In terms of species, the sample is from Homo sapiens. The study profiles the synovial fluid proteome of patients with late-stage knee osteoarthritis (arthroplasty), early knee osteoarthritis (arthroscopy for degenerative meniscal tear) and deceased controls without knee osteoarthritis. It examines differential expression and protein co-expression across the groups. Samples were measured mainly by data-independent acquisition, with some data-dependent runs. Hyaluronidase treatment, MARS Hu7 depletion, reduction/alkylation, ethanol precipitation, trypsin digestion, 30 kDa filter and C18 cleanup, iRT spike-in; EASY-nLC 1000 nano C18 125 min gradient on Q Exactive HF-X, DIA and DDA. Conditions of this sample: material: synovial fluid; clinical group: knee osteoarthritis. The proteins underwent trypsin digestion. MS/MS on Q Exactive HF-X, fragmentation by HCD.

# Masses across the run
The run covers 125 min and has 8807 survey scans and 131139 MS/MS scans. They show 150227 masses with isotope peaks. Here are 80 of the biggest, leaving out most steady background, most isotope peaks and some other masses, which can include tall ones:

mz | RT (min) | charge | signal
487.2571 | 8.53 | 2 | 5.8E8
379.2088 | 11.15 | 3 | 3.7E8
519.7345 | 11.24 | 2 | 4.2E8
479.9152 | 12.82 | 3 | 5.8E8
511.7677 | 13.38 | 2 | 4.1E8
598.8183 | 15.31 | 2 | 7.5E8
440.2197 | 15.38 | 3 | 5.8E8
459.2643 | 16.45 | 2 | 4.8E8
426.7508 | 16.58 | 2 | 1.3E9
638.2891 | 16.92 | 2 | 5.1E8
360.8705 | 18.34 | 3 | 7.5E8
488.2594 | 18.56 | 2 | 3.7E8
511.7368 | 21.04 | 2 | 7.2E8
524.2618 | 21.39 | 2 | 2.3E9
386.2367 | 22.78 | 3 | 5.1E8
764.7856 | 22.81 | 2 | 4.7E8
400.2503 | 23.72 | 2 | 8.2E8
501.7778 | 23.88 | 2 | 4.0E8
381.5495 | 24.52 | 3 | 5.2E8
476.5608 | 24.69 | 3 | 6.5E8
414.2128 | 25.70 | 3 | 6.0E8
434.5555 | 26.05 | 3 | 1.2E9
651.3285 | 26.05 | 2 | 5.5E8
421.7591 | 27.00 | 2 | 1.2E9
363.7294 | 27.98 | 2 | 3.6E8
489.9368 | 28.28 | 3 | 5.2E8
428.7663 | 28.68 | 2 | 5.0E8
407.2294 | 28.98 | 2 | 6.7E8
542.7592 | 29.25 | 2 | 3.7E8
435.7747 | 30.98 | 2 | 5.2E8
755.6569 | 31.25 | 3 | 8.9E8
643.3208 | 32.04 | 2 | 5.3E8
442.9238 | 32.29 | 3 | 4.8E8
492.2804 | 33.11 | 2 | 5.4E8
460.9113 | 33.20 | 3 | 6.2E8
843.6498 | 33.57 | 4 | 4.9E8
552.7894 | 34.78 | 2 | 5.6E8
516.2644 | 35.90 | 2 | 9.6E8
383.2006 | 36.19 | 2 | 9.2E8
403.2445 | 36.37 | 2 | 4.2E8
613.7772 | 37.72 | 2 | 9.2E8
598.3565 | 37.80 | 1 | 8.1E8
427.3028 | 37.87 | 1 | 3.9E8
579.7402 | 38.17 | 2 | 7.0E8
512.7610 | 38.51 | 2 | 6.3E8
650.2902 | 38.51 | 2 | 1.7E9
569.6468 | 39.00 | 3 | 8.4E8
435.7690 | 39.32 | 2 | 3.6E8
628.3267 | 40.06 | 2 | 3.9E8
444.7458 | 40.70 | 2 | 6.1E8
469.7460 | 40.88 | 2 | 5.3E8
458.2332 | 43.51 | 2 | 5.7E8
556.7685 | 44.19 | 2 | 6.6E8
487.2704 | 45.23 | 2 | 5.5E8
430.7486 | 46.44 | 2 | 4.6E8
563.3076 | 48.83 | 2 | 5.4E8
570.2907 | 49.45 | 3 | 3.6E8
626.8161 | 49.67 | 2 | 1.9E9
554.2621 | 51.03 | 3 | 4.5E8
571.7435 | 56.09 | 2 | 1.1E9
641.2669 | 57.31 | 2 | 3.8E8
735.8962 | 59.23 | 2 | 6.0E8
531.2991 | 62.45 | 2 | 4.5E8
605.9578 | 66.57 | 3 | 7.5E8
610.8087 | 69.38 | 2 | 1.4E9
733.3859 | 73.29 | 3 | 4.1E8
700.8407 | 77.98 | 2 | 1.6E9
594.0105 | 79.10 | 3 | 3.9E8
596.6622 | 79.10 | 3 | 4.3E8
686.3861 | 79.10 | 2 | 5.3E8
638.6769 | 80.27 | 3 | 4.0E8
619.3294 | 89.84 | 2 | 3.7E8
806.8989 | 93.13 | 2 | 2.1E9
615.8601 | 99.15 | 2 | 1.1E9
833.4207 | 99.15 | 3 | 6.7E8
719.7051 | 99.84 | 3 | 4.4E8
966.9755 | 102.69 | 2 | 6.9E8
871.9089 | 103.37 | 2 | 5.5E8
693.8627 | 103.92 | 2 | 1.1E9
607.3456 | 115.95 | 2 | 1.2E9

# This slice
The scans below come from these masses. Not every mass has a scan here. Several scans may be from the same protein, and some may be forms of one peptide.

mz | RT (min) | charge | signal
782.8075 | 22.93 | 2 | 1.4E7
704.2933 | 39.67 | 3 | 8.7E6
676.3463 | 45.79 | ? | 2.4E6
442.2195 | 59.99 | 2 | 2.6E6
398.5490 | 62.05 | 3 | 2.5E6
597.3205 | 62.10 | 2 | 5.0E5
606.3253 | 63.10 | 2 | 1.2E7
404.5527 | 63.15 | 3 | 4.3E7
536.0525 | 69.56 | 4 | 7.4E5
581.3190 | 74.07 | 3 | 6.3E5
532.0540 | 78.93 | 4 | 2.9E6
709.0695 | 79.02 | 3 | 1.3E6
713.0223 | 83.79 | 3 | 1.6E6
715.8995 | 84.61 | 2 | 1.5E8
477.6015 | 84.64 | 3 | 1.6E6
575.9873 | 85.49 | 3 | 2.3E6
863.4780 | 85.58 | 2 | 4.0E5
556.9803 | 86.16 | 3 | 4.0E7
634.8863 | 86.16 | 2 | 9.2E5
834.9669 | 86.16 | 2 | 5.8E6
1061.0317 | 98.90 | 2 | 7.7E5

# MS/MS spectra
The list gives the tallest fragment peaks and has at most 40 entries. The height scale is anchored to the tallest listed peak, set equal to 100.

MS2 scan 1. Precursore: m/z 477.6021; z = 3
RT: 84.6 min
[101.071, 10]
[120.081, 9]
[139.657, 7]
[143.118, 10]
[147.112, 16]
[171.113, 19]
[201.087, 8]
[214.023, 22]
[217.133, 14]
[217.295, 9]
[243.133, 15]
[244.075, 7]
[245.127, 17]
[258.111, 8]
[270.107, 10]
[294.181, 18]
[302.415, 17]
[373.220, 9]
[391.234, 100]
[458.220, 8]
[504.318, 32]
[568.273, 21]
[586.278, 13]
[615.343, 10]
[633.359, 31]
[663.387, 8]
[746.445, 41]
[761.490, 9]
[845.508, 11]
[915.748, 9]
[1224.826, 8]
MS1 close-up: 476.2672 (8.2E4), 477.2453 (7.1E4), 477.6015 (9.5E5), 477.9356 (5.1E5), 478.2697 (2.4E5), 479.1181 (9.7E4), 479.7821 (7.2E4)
Putative IDs:
1. VAEGTQVLELPFK (prob. 99%)
Source protein: Antithrombin-III (SERPINC1, P01008)
Peaks accounted for:
101.071	imm(Q)
120.081	imm(F)
143.118	a2
147.112	y1
171.113	b2
201.087	int AE
217.133	int PF-28
243.133	int LE
245.127	int PF
294.181	y2
373.220	y3-18
391.234	y3
458.220	b5
504.318	y4
568.273	b6-18
586.278	b6
615.343	y5-18
633.359	y5
746.445	y6
845.508	y7

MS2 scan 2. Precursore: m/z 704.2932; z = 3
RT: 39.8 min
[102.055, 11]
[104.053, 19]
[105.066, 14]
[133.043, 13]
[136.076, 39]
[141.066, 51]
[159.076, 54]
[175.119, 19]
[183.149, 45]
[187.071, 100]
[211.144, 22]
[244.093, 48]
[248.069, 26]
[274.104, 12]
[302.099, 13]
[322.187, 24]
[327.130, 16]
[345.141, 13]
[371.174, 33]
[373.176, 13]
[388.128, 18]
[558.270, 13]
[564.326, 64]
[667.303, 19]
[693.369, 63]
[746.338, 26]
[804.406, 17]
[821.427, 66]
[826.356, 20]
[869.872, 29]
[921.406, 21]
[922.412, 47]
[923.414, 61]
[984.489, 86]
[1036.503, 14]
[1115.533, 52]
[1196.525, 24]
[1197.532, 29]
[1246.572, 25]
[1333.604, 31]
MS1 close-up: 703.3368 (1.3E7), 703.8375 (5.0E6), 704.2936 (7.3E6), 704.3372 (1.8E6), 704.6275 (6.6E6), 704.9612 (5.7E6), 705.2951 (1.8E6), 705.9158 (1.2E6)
Putative IDs:
1. ADGESC(cam)SASMMYQEGK(cam)FR (prob. 75%)
Source protein: Antithrombin-III (SERPINC1, P01008), if the peptide is right
Peaks accounted for:
102.055	imm(E)
104.053	imm(M)
133.043	imm(C(cam))
136.076	imm(Y)
159.076	a2
175.119	y1
187.071	b2
244.093	b3
248.069	int SC(cam)
274.104	int GES
302.099	int DGE
322.187	y2
558.270	y8^2
564.326	y4
667.303	y10^2
693.369	y5
746.338	y12^2
804.406	y6-17
821.427	y6
826.356	y13^2
869.872	y14^2
984.489	y7
1115.533	y8
1246.572	y9
1333.604	y10

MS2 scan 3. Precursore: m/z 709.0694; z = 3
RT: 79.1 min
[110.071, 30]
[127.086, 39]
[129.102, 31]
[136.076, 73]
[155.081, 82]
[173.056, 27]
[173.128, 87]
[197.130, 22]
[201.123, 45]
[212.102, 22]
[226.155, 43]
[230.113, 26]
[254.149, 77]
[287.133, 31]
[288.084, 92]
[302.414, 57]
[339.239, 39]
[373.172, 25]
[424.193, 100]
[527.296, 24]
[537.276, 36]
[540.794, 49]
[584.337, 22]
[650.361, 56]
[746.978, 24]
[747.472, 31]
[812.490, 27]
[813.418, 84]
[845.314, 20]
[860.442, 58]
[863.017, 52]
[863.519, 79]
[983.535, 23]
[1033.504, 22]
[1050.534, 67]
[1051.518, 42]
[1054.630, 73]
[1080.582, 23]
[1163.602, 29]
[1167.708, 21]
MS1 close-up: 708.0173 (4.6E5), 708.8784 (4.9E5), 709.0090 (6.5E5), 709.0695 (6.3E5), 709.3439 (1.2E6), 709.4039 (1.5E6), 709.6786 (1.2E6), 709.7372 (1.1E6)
Putative IDs:
1. GDDITMVLILPKPEK(cam)SLAK (prob. 20%)
2. GDDITMVLILPK(cam)PEKSLAK (prob. 20%)
The doubt is over which residue is modified.
Source protein: Antithrombin-III (SERPINC1, P01008), if the peptide is right
Peaks accounted for (top candidate):
129.102	y1-18
173.056	b2
201.123	y2-17
288.084	b3
746.978	y13^2
812.490	y14^2
863.017	y15^2
863.519	y15^2+i
1054.630	y9
1167.708	y10

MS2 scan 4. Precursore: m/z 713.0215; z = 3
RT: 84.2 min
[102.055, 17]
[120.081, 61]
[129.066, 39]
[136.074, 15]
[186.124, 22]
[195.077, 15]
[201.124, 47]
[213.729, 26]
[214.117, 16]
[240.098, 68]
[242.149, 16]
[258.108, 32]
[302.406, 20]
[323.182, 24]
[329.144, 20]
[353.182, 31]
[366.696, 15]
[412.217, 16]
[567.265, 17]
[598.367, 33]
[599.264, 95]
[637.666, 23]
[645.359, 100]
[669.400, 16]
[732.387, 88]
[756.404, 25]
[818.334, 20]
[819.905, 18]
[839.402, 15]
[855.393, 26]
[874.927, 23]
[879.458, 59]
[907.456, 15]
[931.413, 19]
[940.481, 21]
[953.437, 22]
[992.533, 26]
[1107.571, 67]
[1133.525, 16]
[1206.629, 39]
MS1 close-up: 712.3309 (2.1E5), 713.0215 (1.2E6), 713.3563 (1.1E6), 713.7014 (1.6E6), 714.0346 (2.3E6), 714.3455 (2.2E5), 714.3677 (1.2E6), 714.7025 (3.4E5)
Putative IDs:
1. EQLQDM(ox)GLVDLFSPEK(cam)SK (prob. 50%)
2. EQLQDM(ox)GLVDLFSPEKSK(cam) (prob. 15%)
3. EQLQDM(ox)GLVDLFSPE(cam)KSK (prob. 5%)
The doubt is over which residue is modified.
Source protein: Antithrombin-III (SERPINC1, P01008), if the peptide is right
Peaks accounted for (top candidate):
102.055	a1
120.081	imm(F)
240.098	b2-18
242.149	int QL
258.108	b2
323.182	y5^2
353.182	b3-18
366.696	y6^2
412.217	int PEK(cam)
645.359	y5
732.387	y6
818.334	b7
819.905	y14^2
874.927	y15-18^2
879.458	y7
931.413	b8
940.481	y16^2
992.533	y8
1107.571	y9
1206.629	y10

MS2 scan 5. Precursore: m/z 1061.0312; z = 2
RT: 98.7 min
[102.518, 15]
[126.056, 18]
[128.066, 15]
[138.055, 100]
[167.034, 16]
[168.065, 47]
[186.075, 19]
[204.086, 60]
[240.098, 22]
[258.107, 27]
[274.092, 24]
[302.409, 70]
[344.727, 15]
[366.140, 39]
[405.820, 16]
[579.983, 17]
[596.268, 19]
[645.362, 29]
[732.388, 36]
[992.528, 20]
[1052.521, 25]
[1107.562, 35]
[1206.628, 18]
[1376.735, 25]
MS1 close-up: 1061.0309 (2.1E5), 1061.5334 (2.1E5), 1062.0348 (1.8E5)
Putative IDs:
1. EQLQDMGLVDLFSPEK(cam)SK (prob. 35%)
Source protein: Antithrombin-III (SERPINC1, P01008), if the peptide is right
Peaks accounted for:
240.098	b2-18
258.107	b2
596.268	b5-18
732.388	y6
992.528	y8
1052.521	parent-17^2
1107.562	y9
1206.628	y10
1376.735	y12

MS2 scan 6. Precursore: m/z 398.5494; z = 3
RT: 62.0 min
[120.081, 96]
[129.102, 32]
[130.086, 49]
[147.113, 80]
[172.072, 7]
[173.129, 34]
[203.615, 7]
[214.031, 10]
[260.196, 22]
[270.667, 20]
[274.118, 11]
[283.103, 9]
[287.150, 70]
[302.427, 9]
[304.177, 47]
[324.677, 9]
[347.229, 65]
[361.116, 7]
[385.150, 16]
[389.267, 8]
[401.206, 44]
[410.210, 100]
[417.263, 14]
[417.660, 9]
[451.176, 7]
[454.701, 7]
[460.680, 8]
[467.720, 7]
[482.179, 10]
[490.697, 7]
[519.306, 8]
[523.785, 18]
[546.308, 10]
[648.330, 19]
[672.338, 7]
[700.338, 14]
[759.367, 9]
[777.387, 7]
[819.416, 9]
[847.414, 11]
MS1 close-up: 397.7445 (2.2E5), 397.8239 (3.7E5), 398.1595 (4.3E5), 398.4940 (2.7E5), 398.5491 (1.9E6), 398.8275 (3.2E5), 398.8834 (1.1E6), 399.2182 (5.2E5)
Putative IDs:
1. FRIED(-h2o)GFSLK (prob. 85%)
Source protein: Antithrombin-III (SERPINC1, P01008)
Peaks accounted for:
120.081	imm(F)
129.102	y1-18
130.086	y1-17
147.113	y1
260.196	y2
287.150	b2-17
304.177	b2
324.677	y6^2
347.229	y3
389.267	a3
417.263	b3
467.720	b8^2
523.785	y9^2
546.308	b4
648.330	y6
700.338	b6
759.367	y7-18
777.387	y7
819.416	a7
847.414	b7

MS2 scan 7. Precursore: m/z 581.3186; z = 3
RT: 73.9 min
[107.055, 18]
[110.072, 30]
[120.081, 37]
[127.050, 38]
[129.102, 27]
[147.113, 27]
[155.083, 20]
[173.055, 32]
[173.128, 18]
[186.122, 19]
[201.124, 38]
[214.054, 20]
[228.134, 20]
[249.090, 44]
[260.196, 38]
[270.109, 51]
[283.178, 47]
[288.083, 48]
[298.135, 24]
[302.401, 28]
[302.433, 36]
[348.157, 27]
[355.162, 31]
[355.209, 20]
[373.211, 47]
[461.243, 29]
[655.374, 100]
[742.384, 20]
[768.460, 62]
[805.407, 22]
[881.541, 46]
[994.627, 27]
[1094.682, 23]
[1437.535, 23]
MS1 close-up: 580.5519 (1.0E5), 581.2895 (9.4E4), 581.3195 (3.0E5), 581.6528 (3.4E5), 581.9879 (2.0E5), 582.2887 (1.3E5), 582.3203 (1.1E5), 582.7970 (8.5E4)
Putative IDs:
1. GDDITM(ox)VLILPK(cam)PEK (prob. 75%)
Source protein: Antithrombin-III (SERPINC1, P01008), if the peptide is right
Peaks accounted for:
129.102	y1-18
147.113	y1
173.055	b2
288.083	b3
348.157	int TM(ox)V
373.211	y3
461.243	int ITM(ox)V
655.374	y5
768.460	y6
881.541	y7
994.627	y8

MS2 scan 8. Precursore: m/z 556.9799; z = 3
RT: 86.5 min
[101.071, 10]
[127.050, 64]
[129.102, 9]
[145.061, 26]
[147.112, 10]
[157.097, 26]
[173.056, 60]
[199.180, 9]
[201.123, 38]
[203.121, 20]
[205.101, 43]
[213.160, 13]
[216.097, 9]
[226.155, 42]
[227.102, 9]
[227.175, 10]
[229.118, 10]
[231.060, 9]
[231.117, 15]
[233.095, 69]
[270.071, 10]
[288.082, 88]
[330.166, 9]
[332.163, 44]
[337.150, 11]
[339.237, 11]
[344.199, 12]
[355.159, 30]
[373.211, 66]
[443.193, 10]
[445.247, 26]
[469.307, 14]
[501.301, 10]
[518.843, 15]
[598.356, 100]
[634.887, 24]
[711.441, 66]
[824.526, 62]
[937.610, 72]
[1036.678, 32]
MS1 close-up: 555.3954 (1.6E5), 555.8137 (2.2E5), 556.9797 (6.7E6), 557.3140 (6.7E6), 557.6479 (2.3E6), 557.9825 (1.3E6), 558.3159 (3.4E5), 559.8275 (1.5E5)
Putative IDs:
1. GDDITMVLILPKPEK (prob. 99%)
Source protein: Antithrombin-III (SERPINC1, P01008)
Peaks accounted for:
129.102	y1-18
145.061	a2
147.112	y1
173.056	b2
199.180	int LI-28
201.123	int DI-28
203.121	int MV-28
205.101	int TM-28
213.160	int VL
226.155	int PK
227.102	int PE
227.175	int LI
229.118	int DI
231.060	int DD
231.117	int MV
233.095	int TM
270.071	b3-18
288.082	b3
330.166	int DIT
332.163	int TMV
339.237	int LPK
344.199	int MVL
373.211	y3
445.247	int ITMV
469.307	y8^2
501.301	y4
518.843	y9^2
598.356	y5
634.887	y11^2
711.441	y6
824.526	y7
937.610	y8
1036.678	y9

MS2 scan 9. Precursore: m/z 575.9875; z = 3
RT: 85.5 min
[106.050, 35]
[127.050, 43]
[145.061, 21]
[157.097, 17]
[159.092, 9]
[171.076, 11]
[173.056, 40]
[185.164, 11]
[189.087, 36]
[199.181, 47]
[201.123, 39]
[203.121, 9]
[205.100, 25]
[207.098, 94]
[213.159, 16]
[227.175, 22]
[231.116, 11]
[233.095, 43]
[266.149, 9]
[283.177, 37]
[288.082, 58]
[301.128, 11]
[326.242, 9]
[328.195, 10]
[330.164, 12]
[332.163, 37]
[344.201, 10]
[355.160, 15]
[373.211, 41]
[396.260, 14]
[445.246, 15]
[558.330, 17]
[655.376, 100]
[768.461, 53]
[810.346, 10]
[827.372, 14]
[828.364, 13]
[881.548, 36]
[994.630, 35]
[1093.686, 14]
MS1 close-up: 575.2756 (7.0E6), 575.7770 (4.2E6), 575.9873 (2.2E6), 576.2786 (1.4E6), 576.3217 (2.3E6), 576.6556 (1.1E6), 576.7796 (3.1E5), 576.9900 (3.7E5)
Compared with scan 8, the neutral mass is about 57.02 Da heavier. Recurring here: scan 8's b2, b3 and y3. Shifted by that mass: scan 8's y4 to 558.330, y5 to 655.376, y6 to 768.461, y7 to 881.548, y8 to 994.630.
Putative IDs:
1. GDDITMVLILPK(cam)PEK (prob. 85%)
Source protein: Antithrombin-III (SERPINC1, P01008)
Peaks accounted for:
145.061	a2
173.056	b2
288.082	b3
326.242	int VLI
328.195	y5^2
330.164	int DIT
332.163	int TMV
344.201	int MVL
373.211	y3
396.260	int LPK(cam)
445.246	int ITMV
558.330	y4
655.376	y5
768.461	y6
881.548	y7
994.630	y8
1093.686	y9

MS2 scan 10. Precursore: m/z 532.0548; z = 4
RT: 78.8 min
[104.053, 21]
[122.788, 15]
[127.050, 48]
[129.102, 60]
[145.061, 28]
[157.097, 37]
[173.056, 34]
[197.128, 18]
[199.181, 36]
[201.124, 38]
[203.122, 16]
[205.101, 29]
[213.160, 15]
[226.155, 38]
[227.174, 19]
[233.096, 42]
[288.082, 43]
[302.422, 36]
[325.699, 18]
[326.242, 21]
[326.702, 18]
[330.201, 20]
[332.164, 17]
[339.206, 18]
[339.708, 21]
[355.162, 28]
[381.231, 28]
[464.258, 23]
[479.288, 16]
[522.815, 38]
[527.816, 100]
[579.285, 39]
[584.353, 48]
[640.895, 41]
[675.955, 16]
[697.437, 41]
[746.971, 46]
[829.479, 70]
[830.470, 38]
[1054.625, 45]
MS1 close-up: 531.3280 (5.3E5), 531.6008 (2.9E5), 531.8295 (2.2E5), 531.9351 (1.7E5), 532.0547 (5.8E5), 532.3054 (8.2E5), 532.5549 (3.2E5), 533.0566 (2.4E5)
Compared with scan 9, the neutral mass is about 399.25 Da heavier. Recurring here: that scan's b2 and b3. Shifted by that mass, divided by the ion's charge: scan 9's y5 to 1054.625 (y9 here), y5^2 to 527.816 (y9^2 here).
Putative IDs:
1. GDDITMVLILPKPEK(cam)SLAK (prob. 65%)
2. GDDITMVLILPKPE(cam)KSLAK (prob. 5%)
The doubt is over which residue is modified.
Source protein: Antithrombin-III (SERPINC1, P01008), if the peptide is right
Peaks accounted for (top candidate):
104.053	imm(M)
129.102	y1-18
145.061	a2
173.056	b2
199.181	int LI-28
201.124	y2-17
205.101	int TM-28
213.160	int VL
226.155	int PK
227.174	int LI
233.096	int TM
288.082	b3
326.242	int VLI
332.164	int TMV
479.288	y8^2
527.816	y9^2
584.353	y10^2
640.895	y11^2
697.437	y12^2
746.971	y13^2
829.479	y7
1054.625	y9

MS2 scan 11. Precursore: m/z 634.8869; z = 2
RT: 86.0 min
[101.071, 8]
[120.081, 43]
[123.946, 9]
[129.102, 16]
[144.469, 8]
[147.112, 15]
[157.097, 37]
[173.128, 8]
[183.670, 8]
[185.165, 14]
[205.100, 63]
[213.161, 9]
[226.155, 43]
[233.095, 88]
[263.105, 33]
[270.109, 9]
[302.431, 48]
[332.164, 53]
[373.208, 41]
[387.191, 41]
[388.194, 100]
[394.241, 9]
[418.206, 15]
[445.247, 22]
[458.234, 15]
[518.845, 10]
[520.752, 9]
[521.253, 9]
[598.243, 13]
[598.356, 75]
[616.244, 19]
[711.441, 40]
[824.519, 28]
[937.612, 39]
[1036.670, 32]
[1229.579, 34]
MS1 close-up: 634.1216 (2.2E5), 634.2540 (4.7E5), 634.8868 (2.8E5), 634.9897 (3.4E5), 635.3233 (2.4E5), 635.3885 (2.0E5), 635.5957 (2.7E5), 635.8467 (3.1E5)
Compared with scan 8, this peptide measures about 400.16 Da lighter. The two peak together, so the shorter may have broken off the longer in the ion source. The peaks in common include scan 8's y1, y3, y5, y6, y7, y8, y9 and y9^2.
Putative IDs:
1. TMVLILPKPEK (prob. 99%)
Source protein: Antithrombin-III (SERPINC1, P01008)
Peaks accounted for:
129.102	y1-18
147.112	y1
185.165	int VL-28
205.100	a2
213.161	int VL
226.155	int PK
233.095	b2
332.164	b3
373.208	y3
445.247	b4
518.845	y9^2
598.356	y5
711.441	y6
824.519	y7
937.612	y8
1036.670	y9

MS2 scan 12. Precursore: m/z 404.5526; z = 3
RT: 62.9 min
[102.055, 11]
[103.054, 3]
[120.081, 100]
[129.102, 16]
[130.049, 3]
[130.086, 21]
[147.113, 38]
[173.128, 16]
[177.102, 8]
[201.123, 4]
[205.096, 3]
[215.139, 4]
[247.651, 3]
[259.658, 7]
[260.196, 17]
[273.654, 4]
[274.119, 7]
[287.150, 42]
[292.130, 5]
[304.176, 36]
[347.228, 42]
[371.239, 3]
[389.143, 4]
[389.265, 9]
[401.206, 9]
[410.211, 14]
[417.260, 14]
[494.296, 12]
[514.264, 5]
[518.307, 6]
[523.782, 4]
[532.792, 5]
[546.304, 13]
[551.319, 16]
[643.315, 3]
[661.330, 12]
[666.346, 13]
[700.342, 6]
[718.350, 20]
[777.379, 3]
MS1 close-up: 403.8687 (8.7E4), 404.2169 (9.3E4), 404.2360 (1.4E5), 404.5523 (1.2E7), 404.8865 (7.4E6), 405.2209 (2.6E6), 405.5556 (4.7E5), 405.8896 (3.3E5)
Relative to scan 6, this peptide measures about 18.01 Da heavier. The peaks in common include that scan's b2, b3, b4, y1, y2 and y3. Moved by the same mass, divided by the ion's charge: scan 6's b6 to 718.350, y6 to 666.346, y9^2 to 532.792.
Putative IDs:
1. FRIEDGFSLK (prob. 99%)
Source protein: Antithrombin-III (SERPINC1, P01008)
Peaks accounted for:
102.055	imm(E)
120.081	imm(F)
129.102	y1-18
130.086	y1-17
147.113	y1
173.128	int SL-28
177.102	int GF-28
201.123	int SL
205.096	int GF
247.651	y4^2
260.196	y2
273.654	b4^2
274.119	int GFS-18
287.150	b2-17
292.130	int GFS
304.176	b2
347.228	y3
389.265	a3
417.260	b3
494.296	y4
514.264	int RIED
518.307	a4
523.782	y9-18^2
532.792	y9^2
546.304	b4
551.319	y5
643.315	b5-18
661.330	b5
666.346	y6
700.342	b6-18
718.350	b6
777.379	y7-18

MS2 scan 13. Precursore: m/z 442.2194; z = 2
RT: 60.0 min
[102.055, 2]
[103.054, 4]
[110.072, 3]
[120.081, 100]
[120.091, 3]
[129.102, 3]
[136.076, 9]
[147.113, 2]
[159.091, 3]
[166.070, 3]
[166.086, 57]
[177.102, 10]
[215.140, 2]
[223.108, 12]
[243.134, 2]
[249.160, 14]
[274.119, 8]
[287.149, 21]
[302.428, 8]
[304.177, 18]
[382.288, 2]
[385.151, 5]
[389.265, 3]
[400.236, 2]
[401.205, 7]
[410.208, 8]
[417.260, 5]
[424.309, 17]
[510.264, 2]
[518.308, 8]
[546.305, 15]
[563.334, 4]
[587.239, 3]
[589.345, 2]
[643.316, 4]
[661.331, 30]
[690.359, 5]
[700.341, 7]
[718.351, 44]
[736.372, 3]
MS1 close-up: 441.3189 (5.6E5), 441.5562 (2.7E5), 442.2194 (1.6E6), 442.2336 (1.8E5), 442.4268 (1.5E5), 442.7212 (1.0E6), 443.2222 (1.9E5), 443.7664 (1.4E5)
Against scan 12, the neutral mass is about 328.21 Da lighter. Recurring here: that scan's b2, b3, b4, b5 and b6. Moved by the same mass: scan 12's y4 to 166.086 (y1 here), y5 to 223.108 (y2 here).
Putative IDs:
1. FRIEDGF (prob. 99%)
Source protein: Antithrombin-III (SERPINC1, P01008)
Peaks accounted for:
102.055	imm(E)
120.081	imm(F)
166.086	y1
215.140	int IE-28
223.108	y2
243.134	int IE
287.149	b2-17
304.177	b2
389.265	a3
400.236	b3-17
417.260	b3
518.308	a4
546.305	b4
643.316	b5-18
661.331	b5
690.359	a6
700.341	b6-18
718.351	b6

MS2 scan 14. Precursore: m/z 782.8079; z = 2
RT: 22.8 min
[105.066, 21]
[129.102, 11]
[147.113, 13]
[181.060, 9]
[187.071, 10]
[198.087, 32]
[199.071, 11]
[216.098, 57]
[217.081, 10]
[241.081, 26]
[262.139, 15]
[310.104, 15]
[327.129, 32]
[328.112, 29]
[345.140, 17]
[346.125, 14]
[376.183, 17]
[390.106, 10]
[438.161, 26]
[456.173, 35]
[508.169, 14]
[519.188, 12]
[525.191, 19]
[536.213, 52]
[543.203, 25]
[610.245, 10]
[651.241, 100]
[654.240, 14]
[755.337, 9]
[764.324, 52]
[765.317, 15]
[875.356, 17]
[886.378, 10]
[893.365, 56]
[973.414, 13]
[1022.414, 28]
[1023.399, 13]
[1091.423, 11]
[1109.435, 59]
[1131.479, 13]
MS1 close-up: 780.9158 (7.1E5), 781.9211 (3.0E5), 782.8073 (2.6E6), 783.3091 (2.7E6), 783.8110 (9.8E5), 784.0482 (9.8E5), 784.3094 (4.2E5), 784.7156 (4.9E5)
Putative IDs:
1. GESC(cam)SASMMYQEGK (prob. 90%)
Source protein: Antithrombin-III (SERPINC1, P01008)
Peaks accounted for:
129.102	y1-18
147.113	y1
187.071	b2
755.337	y6
886.378	y7
973.414	y8
1131.479	y10

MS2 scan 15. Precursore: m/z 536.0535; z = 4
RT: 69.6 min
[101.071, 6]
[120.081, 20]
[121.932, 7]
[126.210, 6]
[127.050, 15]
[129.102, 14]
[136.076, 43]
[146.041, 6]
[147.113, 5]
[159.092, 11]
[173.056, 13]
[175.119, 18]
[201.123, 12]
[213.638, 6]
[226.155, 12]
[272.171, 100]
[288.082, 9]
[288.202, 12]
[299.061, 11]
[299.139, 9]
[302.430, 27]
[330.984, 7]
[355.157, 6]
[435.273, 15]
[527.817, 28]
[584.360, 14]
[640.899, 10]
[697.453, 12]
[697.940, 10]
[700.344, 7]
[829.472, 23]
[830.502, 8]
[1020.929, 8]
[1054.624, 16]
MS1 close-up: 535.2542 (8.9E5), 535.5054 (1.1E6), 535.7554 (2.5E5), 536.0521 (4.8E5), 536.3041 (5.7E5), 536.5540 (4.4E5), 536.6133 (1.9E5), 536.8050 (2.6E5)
Putative IDs:
1. GDDITM(ox)VLILPKPEK(cam)SLAK (prob. 35%)
Source protein: Antithrombin-III (SERPINC1, P01008), if the peptide is right
Peaks accounted for:
129.102	y1-18
147.113	y1
173.056	b2
201.123	y2-17
288.082	b3
527.817	y9^2
584.360	y10^2
640.899	y11^2
697.453	y12^2
829.472	y7
1054.624	y9

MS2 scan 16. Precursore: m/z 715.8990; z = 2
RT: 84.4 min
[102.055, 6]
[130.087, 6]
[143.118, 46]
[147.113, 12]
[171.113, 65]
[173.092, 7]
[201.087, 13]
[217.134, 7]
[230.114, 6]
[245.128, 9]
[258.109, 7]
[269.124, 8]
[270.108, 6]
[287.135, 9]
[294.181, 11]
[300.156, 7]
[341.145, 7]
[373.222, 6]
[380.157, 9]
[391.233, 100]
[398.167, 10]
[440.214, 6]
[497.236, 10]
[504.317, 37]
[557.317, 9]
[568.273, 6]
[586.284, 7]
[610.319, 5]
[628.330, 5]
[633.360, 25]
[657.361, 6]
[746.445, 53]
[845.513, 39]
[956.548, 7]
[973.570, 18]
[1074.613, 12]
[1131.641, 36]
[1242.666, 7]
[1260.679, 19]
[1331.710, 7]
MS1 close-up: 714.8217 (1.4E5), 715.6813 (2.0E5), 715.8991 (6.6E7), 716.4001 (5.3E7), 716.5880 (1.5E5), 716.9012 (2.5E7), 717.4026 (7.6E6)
The same neutral mass as scan 1, at another charge and at about the same time. Shared peaks include that scan's b6, y1, y2, y3, y4, y5, y6 and y7.
Putative IDs:
1. VAEGTQVLELPFK (prob. 99%)
Source protein: Antithrombin-III (SERPINC1, P01008)
Peaks accounted for:
102.055	imm(E)
130.087	y1-17
143.118	a2
147.113	y1
171.113	b2
173.092	int AE-28
201.087	int AE
217.134	int PF-28
230.114	int TQ
245.128	int PF
258.109	int AEG
269.124	int GTQ-18
287.135	int GTQ
294.181	y2
300.156	b3
373.222	y3-18
391.233	y3
440.214	b5-18
504.317	y4
557.317	y10-18^2
568.273	b6-18
586.284	b6
633.360	y5
657.361	y12-18^2
746.445	y6
845.513	y7
956.548	y8-17
973.570	y8
1074.613	y9
1131.641	y10
1242.666	y11-18
1260.679	y11
1331.710	y12

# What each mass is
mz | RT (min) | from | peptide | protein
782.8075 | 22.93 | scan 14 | GESC(cam)SASMMYQEGK | SERPINC1
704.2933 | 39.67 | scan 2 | ADGESC(cam)SASMMYQEGK(cam)FR (uncertain) | SERPINC1, if the peptide is right
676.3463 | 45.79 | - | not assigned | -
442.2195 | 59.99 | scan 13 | FRIEDGF | SERPINC1
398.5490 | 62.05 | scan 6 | FRIED(-h2o)GFSLK | SERPINC1
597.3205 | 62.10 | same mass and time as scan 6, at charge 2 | FRIED(-h2o)GFSLK | SERPINC1
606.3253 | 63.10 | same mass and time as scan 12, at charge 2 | FRIEDGFSLK | SERPINC1
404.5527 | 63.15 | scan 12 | FRIEDGFSLK | SERPINC1
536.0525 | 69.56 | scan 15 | GDDITM(ox)VLILPKPEK(cam)SLAK (only a guess) | SERPINC1, if the peptide is right
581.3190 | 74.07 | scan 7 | GDDITM(ox)VLILPK(cam)PEK (uncertain) | SERPINC1, if the peptide is right
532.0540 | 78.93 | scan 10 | GDDITMVLILPKPEK(cam)SLAK (uncertain) | SERPINC1, if the peptide is right
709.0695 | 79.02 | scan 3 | GDDITMVLILPKPEK(cam)SLAK (only a guess) | SERPINC1, if the peptide is right
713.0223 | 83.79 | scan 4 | EQLQDM(ox)GLVDLFSPEK(cam)SK (uncertain) | SERPINC1, if the peptide is right
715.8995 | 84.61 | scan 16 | VAEGTQVLELPFK | SERPINC1
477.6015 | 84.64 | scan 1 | VAEGTQVLELPFK | SERPINC1
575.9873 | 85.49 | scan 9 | GDDITMVLILPK(cam)PEK | SERPINC1
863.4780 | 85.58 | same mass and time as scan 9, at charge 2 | GDDITMVLILPK(cam)PEK | SERPINC1
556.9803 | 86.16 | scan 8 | GDDITMVLILPKPEK | SERPINC1
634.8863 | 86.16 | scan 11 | TMVLILPKPEK | SERPINC1
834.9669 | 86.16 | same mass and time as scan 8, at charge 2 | GDDITMVLILPKPEK | SERPINC1
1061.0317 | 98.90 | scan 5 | EQLQDMGLVDLFSPEK(cam)SK (only a guess) | SERPINC1, if the peptide is right

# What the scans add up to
- Scans 1, 6, 8, 9, 11, 12, 13, 14 and 16: 6 peptides of Antithrombin-III (SERPINC1, P01008). These scans cover residues 276-289, 295-322 and 355-364 of its 464 residues. Scans 2, 3, 4, 5, 7, 10 and 15 may belong here too.